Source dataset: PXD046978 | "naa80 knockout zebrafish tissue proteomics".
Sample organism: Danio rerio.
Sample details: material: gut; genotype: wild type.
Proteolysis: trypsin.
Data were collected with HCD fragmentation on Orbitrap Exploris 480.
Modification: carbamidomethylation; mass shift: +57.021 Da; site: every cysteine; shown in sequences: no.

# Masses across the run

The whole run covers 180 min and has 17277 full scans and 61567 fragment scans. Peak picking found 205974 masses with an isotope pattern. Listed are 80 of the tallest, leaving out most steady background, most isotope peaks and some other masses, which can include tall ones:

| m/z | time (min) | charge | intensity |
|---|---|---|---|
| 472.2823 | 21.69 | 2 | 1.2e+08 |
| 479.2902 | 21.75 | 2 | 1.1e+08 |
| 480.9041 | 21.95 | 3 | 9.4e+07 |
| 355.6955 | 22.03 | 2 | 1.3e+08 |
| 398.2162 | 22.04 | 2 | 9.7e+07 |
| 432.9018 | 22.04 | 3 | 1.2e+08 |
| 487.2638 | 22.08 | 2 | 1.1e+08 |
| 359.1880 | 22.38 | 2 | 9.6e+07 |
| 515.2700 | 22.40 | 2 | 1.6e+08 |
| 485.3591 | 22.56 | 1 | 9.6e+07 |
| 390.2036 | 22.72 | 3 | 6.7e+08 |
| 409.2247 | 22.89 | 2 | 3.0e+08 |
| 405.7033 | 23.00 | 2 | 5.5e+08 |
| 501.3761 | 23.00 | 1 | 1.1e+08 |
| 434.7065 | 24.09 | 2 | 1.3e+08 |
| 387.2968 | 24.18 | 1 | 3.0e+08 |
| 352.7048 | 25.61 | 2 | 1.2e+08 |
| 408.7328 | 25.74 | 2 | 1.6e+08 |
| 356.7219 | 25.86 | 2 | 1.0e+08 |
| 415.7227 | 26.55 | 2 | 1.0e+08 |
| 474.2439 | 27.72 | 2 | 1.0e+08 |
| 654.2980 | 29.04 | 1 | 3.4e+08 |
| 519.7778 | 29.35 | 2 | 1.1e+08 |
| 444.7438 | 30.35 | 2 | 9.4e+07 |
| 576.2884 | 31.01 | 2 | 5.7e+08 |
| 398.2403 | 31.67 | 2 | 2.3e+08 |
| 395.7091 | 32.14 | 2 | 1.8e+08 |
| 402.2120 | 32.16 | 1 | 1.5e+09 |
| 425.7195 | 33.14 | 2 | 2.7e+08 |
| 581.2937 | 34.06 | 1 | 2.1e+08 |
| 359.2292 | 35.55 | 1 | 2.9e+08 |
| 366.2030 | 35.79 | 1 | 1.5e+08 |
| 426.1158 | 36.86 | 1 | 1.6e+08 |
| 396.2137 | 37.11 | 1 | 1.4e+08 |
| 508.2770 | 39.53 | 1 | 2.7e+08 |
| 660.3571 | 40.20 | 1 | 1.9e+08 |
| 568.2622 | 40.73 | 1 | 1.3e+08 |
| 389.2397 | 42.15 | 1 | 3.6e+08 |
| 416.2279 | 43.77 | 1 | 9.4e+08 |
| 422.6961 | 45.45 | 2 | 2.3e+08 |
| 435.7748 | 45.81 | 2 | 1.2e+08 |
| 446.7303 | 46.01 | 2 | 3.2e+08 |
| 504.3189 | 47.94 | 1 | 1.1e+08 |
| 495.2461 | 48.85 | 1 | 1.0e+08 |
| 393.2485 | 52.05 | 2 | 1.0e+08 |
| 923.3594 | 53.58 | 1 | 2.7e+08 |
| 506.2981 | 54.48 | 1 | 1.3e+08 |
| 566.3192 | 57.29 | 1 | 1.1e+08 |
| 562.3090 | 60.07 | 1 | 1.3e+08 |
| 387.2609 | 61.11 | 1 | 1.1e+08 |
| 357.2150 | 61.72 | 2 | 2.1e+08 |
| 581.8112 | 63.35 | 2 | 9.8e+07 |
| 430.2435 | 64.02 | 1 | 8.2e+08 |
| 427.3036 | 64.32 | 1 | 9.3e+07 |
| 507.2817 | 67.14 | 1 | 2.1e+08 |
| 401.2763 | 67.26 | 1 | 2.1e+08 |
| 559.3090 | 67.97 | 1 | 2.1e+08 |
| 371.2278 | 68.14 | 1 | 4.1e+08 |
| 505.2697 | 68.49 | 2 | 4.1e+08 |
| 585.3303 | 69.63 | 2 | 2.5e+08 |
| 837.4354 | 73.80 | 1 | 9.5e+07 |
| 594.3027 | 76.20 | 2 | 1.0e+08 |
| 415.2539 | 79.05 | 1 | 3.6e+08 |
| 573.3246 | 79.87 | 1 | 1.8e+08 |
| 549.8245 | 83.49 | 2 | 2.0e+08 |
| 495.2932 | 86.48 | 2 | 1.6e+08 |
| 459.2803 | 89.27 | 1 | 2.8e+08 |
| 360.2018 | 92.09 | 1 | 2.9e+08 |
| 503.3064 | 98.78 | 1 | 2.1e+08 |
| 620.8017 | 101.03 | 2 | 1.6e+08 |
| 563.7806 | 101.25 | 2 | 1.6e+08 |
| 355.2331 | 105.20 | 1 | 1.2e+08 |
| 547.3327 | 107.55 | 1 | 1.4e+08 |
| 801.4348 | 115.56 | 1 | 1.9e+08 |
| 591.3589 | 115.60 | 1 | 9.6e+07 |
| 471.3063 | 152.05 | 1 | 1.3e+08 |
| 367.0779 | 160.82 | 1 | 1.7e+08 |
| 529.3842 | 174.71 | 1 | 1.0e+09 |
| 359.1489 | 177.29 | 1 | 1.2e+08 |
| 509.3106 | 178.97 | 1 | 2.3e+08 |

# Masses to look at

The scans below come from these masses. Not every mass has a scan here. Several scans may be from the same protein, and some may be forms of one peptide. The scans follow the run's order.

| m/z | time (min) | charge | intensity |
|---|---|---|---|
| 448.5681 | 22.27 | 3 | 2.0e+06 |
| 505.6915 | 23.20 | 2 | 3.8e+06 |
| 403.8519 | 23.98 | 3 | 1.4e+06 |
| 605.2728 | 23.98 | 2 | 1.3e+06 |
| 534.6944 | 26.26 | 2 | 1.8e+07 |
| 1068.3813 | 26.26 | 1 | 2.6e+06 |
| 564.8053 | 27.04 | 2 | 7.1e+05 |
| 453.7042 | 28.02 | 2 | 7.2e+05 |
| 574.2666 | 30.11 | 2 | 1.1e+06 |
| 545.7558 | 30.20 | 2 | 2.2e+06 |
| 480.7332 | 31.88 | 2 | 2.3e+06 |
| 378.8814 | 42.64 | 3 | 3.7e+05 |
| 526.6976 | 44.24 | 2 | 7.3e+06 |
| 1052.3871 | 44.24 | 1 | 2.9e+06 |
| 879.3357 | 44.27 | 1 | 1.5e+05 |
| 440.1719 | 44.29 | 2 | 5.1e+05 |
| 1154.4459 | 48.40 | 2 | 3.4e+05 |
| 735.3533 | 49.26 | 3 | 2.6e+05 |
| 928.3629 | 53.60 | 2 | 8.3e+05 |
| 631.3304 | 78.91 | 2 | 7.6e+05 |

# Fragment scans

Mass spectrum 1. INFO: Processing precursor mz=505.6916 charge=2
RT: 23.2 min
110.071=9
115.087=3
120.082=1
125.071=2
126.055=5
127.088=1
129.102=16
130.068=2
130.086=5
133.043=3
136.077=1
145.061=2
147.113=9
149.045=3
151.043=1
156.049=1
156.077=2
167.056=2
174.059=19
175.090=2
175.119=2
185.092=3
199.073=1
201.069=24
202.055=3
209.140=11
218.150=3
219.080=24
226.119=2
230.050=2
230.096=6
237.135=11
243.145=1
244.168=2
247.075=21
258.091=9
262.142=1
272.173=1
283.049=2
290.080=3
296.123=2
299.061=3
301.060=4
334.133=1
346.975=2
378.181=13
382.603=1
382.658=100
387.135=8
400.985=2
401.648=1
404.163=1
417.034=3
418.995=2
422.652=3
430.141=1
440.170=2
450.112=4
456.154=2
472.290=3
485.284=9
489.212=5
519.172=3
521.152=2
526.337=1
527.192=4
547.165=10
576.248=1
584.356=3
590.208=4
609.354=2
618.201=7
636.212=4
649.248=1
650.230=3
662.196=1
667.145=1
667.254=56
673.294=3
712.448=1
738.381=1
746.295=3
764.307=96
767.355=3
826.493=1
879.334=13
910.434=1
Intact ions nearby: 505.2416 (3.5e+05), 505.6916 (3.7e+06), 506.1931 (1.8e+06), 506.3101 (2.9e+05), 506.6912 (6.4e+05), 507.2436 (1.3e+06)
Possible sequences: {"MDPCECAK": "high"}
What each peak is:
y6^2	382.658
y6	764.307
y5	667.254
a2	219.080
b2	247.075
y1-H2O	129.102
y7	879.334
y3	378.181
int PCEC	547.165
y1	147.113
int PC	258.091
int PCE	387.135
int PCECA	618.201
int PC-CO	230.096
y1-NH3	130.086
y4-H2O	489.212
int CEC	450.112
y2	218.150
int CE	290.080
y5-NH3	650.230
immonium C(cam)	133.043
y6-H2O	746.295
y7^2	440.170
int CECA	521.152
y5-H2O	649.248
y5^2	334.133

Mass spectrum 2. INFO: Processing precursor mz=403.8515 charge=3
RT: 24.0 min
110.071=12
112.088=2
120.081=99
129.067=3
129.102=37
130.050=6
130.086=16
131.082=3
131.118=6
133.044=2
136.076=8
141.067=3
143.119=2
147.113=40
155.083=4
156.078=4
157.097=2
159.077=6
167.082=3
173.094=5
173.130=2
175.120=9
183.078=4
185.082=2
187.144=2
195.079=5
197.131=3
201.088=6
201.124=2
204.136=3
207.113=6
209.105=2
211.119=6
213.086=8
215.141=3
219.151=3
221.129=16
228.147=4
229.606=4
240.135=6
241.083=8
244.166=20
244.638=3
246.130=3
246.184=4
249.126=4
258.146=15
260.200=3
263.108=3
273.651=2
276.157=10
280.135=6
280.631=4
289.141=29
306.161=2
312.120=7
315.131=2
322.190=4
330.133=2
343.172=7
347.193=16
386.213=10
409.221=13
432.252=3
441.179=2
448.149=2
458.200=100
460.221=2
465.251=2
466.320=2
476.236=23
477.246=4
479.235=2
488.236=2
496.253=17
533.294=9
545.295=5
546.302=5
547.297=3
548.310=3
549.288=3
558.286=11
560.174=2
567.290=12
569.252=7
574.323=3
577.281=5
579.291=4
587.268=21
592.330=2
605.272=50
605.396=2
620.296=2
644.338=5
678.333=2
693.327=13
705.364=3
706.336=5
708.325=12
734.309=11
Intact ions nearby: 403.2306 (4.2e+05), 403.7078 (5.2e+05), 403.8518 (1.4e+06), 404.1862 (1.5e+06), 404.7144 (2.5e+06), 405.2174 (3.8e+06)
Possible sequences: {"ARDDFEEAEK": "high"}
What each peak is:
b4	458.200
immonium F	120.081
b5	605.272
y1	147.113
y1-H2O	129.102
y4	476.236
b5-H2O	587.268
y1-NH3	130.086
y3	347.193
y2-H2O	258.146
b6	734.309
y2	276.157
b3	343.172
int EA	201.088
b2-NH3	211.119
int EA-CO	173.094
b4^2	229.606
int EA-H2O	183.078
b2	228.147
b4-NH3	441.179
immonium R-NH3	112.088

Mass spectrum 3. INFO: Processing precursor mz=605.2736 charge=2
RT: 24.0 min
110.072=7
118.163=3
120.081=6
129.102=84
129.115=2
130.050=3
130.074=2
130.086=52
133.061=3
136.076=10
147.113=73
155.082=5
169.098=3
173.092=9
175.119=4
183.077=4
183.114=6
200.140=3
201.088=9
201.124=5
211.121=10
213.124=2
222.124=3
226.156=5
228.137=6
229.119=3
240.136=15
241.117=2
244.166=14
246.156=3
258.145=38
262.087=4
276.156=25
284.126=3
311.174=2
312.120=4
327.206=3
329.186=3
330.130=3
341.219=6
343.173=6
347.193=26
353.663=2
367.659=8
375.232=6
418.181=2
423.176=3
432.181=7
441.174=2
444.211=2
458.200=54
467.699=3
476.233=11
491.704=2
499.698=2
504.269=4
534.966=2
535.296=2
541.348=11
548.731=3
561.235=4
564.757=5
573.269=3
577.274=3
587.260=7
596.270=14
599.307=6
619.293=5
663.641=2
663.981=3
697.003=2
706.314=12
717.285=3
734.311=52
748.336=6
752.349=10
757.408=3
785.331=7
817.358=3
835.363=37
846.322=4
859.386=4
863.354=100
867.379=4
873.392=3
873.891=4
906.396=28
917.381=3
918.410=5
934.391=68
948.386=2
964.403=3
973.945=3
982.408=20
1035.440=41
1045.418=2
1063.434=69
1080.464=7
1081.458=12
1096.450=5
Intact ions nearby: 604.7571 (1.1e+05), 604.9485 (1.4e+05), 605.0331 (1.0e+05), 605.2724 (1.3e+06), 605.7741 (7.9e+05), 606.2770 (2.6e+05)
Same neutral mass as scan 2, at another charge and at about the same time. Recurring here: scan 2's b3, b4, b6, y1, y2, y3 and y4.
Possible sequences: {"ARDDFEEAEK": "high"}
What each peak is:
b7	863.354
y1-H2O	129.102
y1	147.113
b9	1063.434
b8	934.391
b4	458.200
b6	734.311
y1-NH3	130.086
a9	1035.440
y2-H2O	258.145
a7	835.363
a8	906.396
y3	347.193
y2	276.156
y8	982.408
precursor-H2O^2	596.270
a6	706.314
y4	476.233
b2-NH3	211.121
y6	752.349
int EA	201.088
int EA-CO	173.092
b6^2	367.659
b7^2	432.181
b5-H2O	587.260
immonium F	120.081
b3	343.173
int EEA-H2O	312.120
int EA-H2O	183.077
b7-NH3	846.322
y7	867.379
int EEA	330.130
b7-H2O^2	423.176
b8^2	467.699
b6-NH3	717.285
y3-H2O	329.186
b4-NH3	441.174
b9-H2O	1045.418
y8^2	491.704
immonium R	129.115

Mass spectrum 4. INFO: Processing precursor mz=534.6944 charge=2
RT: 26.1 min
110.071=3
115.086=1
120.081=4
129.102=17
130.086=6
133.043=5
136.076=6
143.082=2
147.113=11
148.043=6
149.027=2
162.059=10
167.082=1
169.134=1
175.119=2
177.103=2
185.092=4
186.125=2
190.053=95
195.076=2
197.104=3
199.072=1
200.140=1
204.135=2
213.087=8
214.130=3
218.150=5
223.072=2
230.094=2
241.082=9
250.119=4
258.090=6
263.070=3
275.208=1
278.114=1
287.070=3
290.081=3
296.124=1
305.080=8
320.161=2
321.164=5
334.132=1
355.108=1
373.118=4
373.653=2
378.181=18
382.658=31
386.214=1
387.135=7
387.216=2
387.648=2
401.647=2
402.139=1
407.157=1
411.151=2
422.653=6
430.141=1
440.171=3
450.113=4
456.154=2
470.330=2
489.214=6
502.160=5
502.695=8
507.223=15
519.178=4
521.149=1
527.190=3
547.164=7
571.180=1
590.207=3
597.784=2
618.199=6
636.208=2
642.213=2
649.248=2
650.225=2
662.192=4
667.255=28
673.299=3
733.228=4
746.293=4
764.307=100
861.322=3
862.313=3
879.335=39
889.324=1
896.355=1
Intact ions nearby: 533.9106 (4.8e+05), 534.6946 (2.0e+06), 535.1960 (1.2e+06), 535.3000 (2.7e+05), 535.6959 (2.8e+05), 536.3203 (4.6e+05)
Compared with scan 1, the neutral mass is about 58.01 Da heavier. Shared peaks include scan 1's y2, y3, y5, y5^2, y6, y6^2, y7 and y7^2. Moved by the same mass: that scan's b2 to 305.080.
Possible sequences: {"(+42.01)-M(+15.99)DPCECAK": "high"}
What each peak is:
y6	764.307
b1	190.053
y7	879.335
y6^2	382.658
y5	667.255
y3	378.181
y1-H2O	129.102
y4	507.223
y1	147.113
a1	162.059
b2-CH4SO	241.082
b2	305.080
int DP	213.087
precursor-CH4SO^2	502.695
int PCEC	547.164
int PCE	387.135
int PCECA	618.199
y1-NH3	130.086
int PC	258.090
y4-H2O	489.214
y2	218.150
int DPCE	502.160
immonium C(cam)	133.043
int DP-CO	185.092
int DPC	373.118
y6-H2O	746.293
int CEC	450.113
b2-H2O	287.070
y7-NH3	862.313
int CE	290.081
y7-H2O	861.322
y7^2	440.171
int PC-CO	230.094
y5-NH3	650.225
y6-H2O^2	373.653
y5-H2O	649.248
int CECA	521.149
y2-H2O	200.140
y5^2	334.132

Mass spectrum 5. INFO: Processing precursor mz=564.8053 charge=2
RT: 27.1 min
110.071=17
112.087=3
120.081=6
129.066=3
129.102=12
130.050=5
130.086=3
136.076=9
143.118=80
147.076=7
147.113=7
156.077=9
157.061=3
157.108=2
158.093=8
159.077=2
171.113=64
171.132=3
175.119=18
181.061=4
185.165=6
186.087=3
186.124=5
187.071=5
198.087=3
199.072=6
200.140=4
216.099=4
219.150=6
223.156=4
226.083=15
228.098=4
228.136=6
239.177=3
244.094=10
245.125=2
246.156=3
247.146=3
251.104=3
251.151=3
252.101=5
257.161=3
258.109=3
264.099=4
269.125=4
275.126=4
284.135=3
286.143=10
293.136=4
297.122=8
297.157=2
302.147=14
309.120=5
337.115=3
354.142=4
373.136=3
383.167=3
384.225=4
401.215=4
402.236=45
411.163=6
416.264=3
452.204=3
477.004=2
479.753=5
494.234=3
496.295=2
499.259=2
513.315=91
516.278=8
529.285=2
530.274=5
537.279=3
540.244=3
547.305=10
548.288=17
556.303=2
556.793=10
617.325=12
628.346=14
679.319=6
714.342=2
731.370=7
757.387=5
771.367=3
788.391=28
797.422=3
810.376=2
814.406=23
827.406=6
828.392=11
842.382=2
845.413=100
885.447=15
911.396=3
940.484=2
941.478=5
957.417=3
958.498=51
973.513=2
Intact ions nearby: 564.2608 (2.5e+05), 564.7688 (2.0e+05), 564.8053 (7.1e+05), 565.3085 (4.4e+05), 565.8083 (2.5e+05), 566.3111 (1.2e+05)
Possible sequences: {"AVLGGNTNPSAK": "high"}
What each peak is:
y9	845.413
a2	143.118
b2	171.113
y10	958.498
y4	402.236
y8	788.391
y1-H2O	129.102
y6	617.325
y9-NH3	828.392
y5	516.278
y1	147.113
y7	731.370
y9-H2O	827.406
int LGG	228.136
y10^2	479.753
y10-NH3	941.478
int NT	216.099
y4-H2O	384.225
y2-H2O	200.140
y1-NH3	130.086
y8-NH3	771.367
int NT-H2O	198.087
y7-NH3	714.342
y10-H2O	940.484
int SA	159.077
y11^2	529.285

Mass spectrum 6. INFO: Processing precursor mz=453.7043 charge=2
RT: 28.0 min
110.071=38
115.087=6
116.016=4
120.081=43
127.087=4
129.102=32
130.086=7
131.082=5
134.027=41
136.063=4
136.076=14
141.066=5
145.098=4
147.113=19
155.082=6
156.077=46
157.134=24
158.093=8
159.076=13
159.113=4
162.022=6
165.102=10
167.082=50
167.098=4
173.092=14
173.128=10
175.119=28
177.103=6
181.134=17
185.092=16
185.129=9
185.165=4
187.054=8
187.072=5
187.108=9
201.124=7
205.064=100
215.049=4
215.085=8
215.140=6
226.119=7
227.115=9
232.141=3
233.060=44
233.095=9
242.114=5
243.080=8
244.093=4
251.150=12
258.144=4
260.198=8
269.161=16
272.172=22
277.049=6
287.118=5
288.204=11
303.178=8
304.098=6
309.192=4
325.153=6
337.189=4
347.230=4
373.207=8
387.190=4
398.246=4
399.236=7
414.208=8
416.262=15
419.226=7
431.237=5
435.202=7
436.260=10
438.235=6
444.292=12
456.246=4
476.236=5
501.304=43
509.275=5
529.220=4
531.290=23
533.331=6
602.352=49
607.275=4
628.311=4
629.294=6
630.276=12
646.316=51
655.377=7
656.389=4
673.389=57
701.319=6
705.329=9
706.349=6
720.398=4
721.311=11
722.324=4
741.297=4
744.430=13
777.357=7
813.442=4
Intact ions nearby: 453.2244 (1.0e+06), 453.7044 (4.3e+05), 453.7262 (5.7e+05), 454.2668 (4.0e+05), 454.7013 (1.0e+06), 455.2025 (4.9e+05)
Possible sequences: {"EMDDQIR": "fairly high"}
What each peak is:
y5	646.316
y1	175.119
y4	531.290
y3	416.262
y2	288.204
a2	233.095
b2-H2O	243.080
y1-NH3	158.093
y3-NH3	399.236
y6	777.357
y5-NH3	629.294
y5-H2O	628.311

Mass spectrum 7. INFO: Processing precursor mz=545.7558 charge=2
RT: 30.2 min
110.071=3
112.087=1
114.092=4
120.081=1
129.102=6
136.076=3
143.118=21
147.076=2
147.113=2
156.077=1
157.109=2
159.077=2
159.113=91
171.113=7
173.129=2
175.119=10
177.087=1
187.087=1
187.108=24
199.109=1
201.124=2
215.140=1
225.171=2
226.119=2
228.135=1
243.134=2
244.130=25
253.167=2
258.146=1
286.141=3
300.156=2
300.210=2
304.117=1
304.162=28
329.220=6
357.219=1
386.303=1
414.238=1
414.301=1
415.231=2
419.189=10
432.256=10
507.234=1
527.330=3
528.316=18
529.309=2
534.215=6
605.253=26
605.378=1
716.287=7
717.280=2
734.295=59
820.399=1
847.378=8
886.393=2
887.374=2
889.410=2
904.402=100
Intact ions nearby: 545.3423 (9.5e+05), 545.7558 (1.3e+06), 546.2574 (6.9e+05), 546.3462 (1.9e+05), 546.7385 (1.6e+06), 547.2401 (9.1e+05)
Possible sequences: {"SVGIEADDER": "high"}
What each peak is:
y8	904.402
a2	159.113
y6	734.295
y2	304.162
y5	605.253
b3	244.130
b2	187.108
int GI-CO	143.118
y1	175.119
y3	419.189
y7	847.378
y6-H2O	716.287
int GI	171.113
y4	534.215
int GIE	300.156
y8-H2O	886.393
b3-H2O	226.119
y1-H2O	157.109
int IE	243.134
y8-NH3	887.374
immonium R-NH3	112.087
int IE-CO	215.140

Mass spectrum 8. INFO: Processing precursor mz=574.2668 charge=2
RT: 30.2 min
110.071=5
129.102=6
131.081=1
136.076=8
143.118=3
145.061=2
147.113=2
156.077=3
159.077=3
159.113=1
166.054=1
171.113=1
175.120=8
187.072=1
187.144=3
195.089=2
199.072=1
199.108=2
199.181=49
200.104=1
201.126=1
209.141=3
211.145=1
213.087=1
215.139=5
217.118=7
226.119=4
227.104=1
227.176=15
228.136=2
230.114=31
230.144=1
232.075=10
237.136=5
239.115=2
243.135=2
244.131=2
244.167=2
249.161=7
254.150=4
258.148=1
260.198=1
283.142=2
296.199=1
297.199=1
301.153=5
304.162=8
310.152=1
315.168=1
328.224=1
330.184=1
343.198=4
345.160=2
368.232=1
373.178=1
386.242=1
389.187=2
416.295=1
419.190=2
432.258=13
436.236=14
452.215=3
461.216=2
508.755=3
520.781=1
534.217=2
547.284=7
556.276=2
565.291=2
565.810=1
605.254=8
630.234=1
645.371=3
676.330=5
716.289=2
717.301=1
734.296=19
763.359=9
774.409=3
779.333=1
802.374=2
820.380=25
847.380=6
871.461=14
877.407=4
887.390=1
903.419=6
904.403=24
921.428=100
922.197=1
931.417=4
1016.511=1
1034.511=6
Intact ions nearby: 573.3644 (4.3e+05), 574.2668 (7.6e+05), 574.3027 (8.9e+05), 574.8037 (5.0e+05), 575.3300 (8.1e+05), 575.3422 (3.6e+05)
Against scan 7, the neutral mass is about 57.02 Da heavier. The peaks in common include that scan's y1, y2, y3, y4, y5, y6, y7 and y8. Shifted by that mass: scan 7's b2 to 244.131 (b3 here), b3 to 301.153 (b4 here).
Possible sequences: {"GSVGIEADDER": "high"}
What each peak is:
y8	904.403
y6	734.296
y1	175.120
y5	605.254
y2	304.162
y7	847.380
b4	301.153
b3-H2O	226.119
y6-H2O	716.289
y3	419.190
y4	534.217
b3	244.131
b2	145.061
b4-H2O	283.142

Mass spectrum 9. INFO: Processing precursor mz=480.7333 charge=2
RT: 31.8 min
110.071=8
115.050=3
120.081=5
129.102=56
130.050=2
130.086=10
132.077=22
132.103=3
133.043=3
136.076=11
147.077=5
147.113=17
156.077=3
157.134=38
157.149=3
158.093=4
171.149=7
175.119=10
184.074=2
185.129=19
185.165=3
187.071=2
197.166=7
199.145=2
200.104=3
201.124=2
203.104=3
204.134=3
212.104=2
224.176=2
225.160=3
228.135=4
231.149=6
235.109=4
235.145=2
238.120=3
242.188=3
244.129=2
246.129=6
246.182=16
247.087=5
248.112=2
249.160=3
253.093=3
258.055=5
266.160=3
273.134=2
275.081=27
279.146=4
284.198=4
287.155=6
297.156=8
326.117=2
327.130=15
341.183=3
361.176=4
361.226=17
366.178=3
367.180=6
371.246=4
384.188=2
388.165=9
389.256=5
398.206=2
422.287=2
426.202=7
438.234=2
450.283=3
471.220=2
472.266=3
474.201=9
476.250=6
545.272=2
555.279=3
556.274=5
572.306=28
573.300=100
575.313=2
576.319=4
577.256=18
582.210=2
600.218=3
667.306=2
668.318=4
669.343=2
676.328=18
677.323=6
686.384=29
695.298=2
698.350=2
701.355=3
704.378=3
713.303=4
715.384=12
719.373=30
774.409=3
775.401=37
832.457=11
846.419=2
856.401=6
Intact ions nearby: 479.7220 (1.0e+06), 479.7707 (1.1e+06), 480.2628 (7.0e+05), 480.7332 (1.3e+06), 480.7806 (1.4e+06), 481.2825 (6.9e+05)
Possible sequences: {"NCLPDSVR": "high"}
What each peak is:
y5	573.300
y6	686.384
b2	275.081
y3	361.226
y1	175.119
b3	388.165
y4	476.250
y5^2	287.155
b2-NH3	258.055
a2	247.087
y5-NH3	556.274
y1-NH3	158.093
y5-H2O	555.279
immonium C(cam)	133.043
y7	846.419

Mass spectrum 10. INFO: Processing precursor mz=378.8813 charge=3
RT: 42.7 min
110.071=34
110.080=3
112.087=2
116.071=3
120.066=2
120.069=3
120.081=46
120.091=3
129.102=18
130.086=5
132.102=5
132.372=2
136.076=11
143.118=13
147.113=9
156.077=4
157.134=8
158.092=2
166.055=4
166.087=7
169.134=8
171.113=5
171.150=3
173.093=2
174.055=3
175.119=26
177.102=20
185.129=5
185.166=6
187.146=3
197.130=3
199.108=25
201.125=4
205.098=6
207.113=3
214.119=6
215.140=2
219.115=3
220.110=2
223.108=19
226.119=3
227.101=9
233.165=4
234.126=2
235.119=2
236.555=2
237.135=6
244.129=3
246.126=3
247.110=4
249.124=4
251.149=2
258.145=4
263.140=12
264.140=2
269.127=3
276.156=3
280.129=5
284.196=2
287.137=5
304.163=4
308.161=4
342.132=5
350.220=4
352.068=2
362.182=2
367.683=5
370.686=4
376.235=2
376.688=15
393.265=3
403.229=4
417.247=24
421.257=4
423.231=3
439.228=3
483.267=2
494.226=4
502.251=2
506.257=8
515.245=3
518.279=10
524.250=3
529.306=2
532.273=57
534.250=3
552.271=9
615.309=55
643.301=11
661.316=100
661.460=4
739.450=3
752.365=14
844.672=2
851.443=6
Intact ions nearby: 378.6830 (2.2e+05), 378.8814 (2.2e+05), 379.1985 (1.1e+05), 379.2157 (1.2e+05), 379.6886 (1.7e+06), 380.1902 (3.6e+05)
Possible sequences: {"VALVHPDLDR": "high"}
What each peak is:
y5	615.309
immonium H	110.071
y1	175.119
y6^2	376.688
y6	752.365
a2	143.118
y9^2	518.279
y7	851.443
b2	171.113
y6-H2O^2	367.683
int ALVH	421.257
y3	403.229
y5^2	308.161
int LVH	350.220
b3	284.196
y1-NH3	158.092
immonium R-NH3	112.087

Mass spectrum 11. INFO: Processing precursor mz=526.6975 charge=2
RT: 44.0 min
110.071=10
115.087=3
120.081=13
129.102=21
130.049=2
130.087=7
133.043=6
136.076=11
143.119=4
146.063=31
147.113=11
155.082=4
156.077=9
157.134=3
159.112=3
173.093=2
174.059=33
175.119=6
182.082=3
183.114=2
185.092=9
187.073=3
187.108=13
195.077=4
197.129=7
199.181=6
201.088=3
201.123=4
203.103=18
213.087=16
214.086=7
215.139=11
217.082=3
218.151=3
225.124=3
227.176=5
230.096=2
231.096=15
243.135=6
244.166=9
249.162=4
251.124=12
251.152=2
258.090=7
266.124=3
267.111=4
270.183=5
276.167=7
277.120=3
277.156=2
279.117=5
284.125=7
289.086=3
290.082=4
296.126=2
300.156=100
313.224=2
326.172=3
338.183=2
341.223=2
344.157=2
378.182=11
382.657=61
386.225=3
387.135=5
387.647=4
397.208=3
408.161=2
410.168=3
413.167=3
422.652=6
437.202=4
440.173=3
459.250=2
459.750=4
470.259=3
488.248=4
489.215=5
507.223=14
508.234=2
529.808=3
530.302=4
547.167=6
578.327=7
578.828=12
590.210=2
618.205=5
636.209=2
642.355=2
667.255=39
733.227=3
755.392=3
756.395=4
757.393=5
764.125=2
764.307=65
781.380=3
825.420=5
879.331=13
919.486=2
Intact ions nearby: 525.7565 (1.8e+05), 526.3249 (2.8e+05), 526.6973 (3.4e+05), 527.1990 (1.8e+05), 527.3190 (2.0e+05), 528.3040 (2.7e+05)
Compared with scan 4, this peptide measures about 15.99 Da lighter. Shared peaks include scan 4's y2, y3, y4, y5, y6, y6^2, y7 and y7^2. Moved by the same mass: scan 4's b1 to 174.059, b2 to 289.086.
Possible sequences: {"(+42.01)-MDPCECAK": "high"}
What each peak is:
y6	764.307
y6^2	382.657
y5	667.255
b1	174.059
a1	146.063
y1-H2O	129.102
y4	507.223
y7	879.331
y1	147.113
y3	378.182
y1-NH3	130.087
immonium C(cam)	133.043
int PCEC	547.167
int PCE	387.135
y4-H2O	489.215
int PCECA	618.205
y2-NH3	201.123
b2	289.086
y7^2	440.173
y2	218.151

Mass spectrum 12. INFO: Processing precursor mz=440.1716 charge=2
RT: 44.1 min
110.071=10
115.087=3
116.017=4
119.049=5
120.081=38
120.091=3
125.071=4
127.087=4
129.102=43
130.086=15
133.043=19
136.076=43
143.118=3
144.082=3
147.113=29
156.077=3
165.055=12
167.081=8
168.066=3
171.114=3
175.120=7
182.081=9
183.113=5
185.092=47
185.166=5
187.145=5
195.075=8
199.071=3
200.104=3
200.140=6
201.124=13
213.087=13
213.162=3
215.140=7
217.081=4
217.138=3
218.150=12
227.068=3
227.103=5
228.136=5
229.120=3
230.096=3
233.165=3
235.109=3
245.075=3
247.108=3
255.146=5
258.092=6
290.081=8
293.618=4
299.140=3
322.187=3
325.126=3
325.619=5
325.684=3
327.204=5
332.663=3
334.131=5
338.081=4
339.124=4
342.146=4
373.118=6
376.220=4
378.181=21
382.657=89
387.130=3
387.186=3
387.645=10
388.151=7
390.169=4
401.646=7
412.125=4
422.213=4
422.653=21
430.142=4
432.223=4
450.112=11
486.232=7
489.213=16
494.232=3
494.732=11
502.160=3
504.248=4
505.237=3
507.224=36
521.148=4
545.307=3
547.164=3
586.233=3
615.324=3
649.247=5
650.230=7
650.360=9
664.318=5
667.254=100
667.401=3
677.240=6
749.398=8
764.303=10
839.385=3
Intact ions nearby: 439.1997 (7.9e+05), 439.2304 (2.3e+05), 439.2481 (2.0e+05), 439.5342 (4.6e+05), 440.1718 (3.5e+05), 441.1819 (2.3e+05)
Relative to scan 1, the neutral mass is about 131.04 Da lighter. The peaks in common include that scan's y1, y2, y3, y5, y5^2, y6 and y6^2.
Possible sequences: {"DPCECAK": "high"}
What each peak is:
y5	667.254
y6^2	382.657
a2	185.092
y1-H2O	129.102
y4	507.224
y1	147.113
y3	378.181
immonium C(cam)	133.043
y4-H2O	489.213
y1-NH3	130.086
y2-NH3	201.124
b2	213.087
y2	218.150
int CEC	450.112
y6	764.303
int CE	290.081
b2-H2O	195.075
y5-NH3	650.230
b3	373.118
y2-H2O	200.140
int PC	258.092
y5^2	334.131
y5-NH3^2	325.619
y5-H2O	649.247
int CECA	521.148
int PCEC	547.164
y5-H2O^2	325.126
int PC-CO	230.096
int PCE	387.130
b4	502.160

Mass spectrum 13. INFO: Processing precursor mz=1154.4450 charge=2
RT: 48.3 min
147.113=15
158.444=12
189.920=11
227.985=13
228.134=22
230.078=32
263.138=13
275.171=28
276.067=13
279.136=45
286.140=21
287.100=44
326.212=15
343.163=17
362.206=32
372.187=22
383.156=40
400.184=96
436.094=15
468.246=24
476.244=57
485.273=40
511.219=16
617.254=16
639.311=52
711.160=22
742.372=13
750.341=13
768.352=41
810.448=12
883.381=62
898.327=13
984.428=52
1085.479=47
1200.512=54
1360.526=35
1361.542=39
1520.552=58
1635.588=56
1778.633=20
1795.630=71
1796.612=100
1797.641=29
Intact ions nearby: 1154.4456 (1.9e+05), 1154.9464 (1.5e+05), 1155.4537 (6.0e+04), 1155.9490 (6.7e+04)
Possible sequences: {"INDGICDCCDTTDEYNSGAK": "high"}
What each peak is:
b4	400.184
y15	1795.630
y8	883.381
y13	1520.552
y5	476.244
y14	1635.588
y11	1200.512
y9	984.428
y6	639.311
y10	1085.479
int NDG	287.100
y7	768.352
b4-NH3	383.156
y12	1360.526
int ND	230.078
y4	362.206
y3	275.171
a4	372.187
b2	228.134
int DGI	286.140
b3	343.163
int CDC	436.094
y1	147.113
y7-H2O	750.341
int CD	276.067
y15^2	898.327

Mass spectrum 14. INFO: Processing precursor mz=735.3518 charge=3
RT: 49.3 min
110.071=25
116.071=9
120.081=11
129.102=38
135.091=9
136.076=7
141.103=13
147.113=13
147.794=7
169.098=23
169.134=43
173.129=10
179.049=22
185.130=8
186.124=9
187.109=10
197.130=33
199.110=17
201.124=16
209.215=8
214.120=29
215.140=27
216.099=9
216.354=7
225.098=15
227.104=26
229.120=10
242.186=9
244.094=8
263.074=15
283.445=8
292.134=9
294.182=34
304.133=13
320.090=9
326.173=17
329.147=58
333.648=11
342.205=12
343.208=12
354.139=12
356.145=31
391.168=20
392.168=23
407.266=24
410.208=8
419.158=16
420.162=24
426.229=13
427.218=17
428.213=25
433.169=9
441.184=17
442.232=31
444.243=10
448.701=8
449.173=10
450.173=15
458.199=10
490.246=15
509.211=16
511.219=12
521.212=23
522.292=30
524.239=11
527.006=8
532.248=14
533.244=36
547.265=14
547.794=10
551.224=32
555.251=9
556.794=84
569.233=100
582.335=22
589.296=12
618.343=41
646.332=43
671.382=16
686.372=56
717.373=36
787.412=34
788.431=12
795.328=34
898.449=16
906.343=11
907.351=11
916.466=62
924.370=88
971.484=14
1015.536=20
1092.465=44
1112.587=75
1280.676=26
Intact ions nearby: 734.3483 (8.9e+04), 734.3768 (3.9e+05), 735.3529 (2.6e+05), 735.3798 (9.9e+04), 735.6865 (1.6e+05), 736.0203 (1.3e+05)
Possible sequences: {"HSESQPEEPAPVETPVDEVK": "high"}
What each peak is:
b5	569.233
b8	924.370
y10^2	556.794
y10	1112.587
y8	916.466
y6	686.372
b10	1092.465
y1-H2O	129.102
y7	787.412
b7	795.328
b5-H2O	551.224
int PEE	356.145
y12	1280.676
immonium H	110.071
y9	1015.536
int PVET	427.218
int PVE	326.173
y8-H2O	898.449
y4	490.246
b2	225.098
y1	147.113
b9^2	511.219
b3	354.139
b6^2	333.648
b8-NH3	907.351
int PEEPA	524.239
y10-H2O^2	547.794

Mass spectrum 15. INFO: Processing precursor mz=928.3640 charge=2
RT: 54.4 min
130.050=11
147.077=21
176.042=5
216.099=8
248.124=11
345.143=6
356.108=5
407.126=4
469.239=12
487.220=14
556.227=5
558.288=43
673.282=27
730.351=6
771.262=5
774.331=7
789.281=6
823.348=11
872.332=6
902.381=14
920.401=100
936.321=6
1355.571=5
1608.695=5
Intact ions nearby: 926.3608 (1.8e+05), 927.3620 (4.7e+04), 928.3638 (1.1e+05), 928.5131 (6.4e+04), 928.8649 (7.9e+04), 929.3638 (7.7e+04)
Possible sequences: {"SQEDEEAM(+15.99)PPYEADTQ": "fairly high"}
What each peak is:
y8	920.401
int PPYEAD	673.282
y1	147.077
int PPYE	487.220
y8-H2O	902.381
y1-NH3	130.050
y2	248.124
y7	823.348
b2	216.099
b7	789.281
b8-CH4SO	872.332
b8	936.321
b3	345.143

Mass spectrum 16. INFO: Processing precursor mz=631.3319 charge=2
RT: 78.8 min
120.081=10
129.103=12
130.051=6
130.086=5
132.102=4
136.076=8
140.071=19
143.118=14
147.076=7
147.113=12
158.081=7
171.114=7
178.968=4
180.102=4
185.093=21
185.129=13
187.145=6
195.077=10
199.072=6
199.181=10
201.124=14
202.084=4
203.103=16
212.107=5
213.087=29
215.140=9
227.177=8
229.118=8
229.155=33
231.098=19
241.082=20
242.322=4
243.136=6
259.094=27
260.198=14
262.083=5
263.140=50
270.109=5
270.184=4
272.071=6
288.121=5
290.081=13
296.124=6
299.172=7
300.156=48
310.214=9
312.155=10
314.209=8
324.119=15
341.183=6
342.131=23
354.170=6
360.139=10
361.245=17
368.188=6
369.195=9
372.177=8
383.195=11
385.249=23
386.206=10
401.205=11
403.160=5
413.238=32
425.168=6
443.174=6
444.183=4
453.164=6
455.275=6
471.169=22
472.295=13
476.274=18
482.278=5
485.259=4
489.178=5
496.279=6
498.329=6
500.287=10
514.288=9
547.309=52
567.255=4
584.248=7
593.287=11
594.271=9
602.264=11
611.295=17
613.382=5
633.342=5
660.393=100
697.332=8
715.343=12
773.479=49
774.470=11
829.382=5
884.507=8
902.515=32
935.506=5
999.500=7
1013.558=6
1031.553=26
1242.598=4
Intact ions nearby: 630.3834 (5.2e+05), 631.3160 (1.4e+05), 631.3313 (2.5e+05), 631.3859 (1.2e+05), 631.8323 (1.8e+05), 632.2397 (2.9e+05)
Possible sequences: {"ETEEILADTLK": "high"}
What each peak is:
y6	660.393
y5	547.309
y7	773.479
int LAD	300.156
int ILAD	413.238
y8	902.515
b2-H2O	213.087
y9	1031.553
b3-H2O	342.131
b4-H2O	471.169
b2	231.098
y4	476.274
y3	361.245
a2	203.103
y2	260.198
y1-H2O	129.103
b6	715.343
y1	147.113
int LADT	401.205
b5	602.264
b3	360.139
int EEI	372.177
y8-H2O	884.507
b6-H2O	697.332
b5-H2O	584.248
y9-H2O	1013.558
b4	489.178
int ADT-H2O	270.109
y1-NH3	130.086
int ADT	288.121
int EEIL	485.259

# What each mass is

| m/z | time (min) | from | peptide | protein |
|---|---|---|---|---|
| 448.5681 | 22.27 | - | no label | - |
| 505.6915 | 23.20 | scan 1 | MDPCECAK | mt (or a close relative) |
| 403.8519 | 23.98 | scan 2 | ARDDFEEAEK | prkcsh |
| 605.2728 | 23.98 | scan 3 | ARDDFEEAEK | prkcsh |
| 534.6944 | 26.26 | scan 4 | (+42.01)-M(+15.99)DPCECAK | mt (or a close relative) |
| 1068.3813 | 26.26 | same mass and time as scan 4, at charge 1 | (+42.01)-M(+15.99)DPCECAK | mt (or a close relative) |
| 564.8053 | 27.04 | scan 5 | AVLGGNTNPSAK | rplp2a |
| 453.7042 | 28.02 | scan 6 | EMDDQIR | prkcsh |
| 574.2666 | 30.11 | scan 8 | GSVGIEADDER | rplp2a |
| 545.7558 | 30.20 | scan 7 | SVGIEADDER | rplp2a |
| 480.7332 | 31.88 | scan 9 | NCLPDSVR | eif6 |
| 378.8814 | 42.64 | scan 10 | VALVHPDLDR | eif6 |
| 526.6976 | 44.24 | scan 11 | (+42.01)-MDPCECAK | mt (or a close relative) |
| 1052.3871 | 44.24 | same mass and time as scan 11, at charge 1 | (+42.01)-MDPCECAK | mt (or a close relative) |
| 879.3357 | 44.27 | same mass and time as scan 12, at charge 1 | DPCECAK | mt (or a close relative) |
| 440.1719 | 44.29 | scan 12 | DPCECAK | mt (or a close relative) |
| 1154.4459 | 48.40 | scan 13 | INDGICDCCDTTDEYNSGAK | prkcsh |
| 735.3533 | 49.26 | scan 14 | HSESQPEEPAPVETPVDEVK | prkcsh |
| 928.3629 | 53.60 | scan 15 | SQEDEEAM(+15.99)PPYEADTQ | prkcsh |
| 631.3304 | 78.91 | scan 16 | ETEEILADTLK | eif6 |

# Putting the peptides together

- Scans 1, 4, 11 and 12: 2 peptides of Metallothionein-1 (mt, P52722). These scans cover residues 1-8 of its 60 residues. Each could also come from a close relative.
- Scans 2, 3, 6, 13, 14 and 15: 5 peptides of Glucosidase 2 subunit beta (prkcsh, A0A8M2BBI5). These scans cover residues 140-159, 328-347, 393-408, 417-426 and 430-436 of its 572 residues.
- Scans 5, 7 and 8: 3 peptides of Large ribosomal subunit protein P2 (rplp2a, Q6PBJ9). These scans cover residues 10-21 and 28-38 of its 115 residues.
- Scans 9, 10 and 16: 3 peptides of Eukaryotic translation initiation factor 6 (eif6, Q6ZM19). These scans cover residues 86-93 and 114-134 of its 245 residues.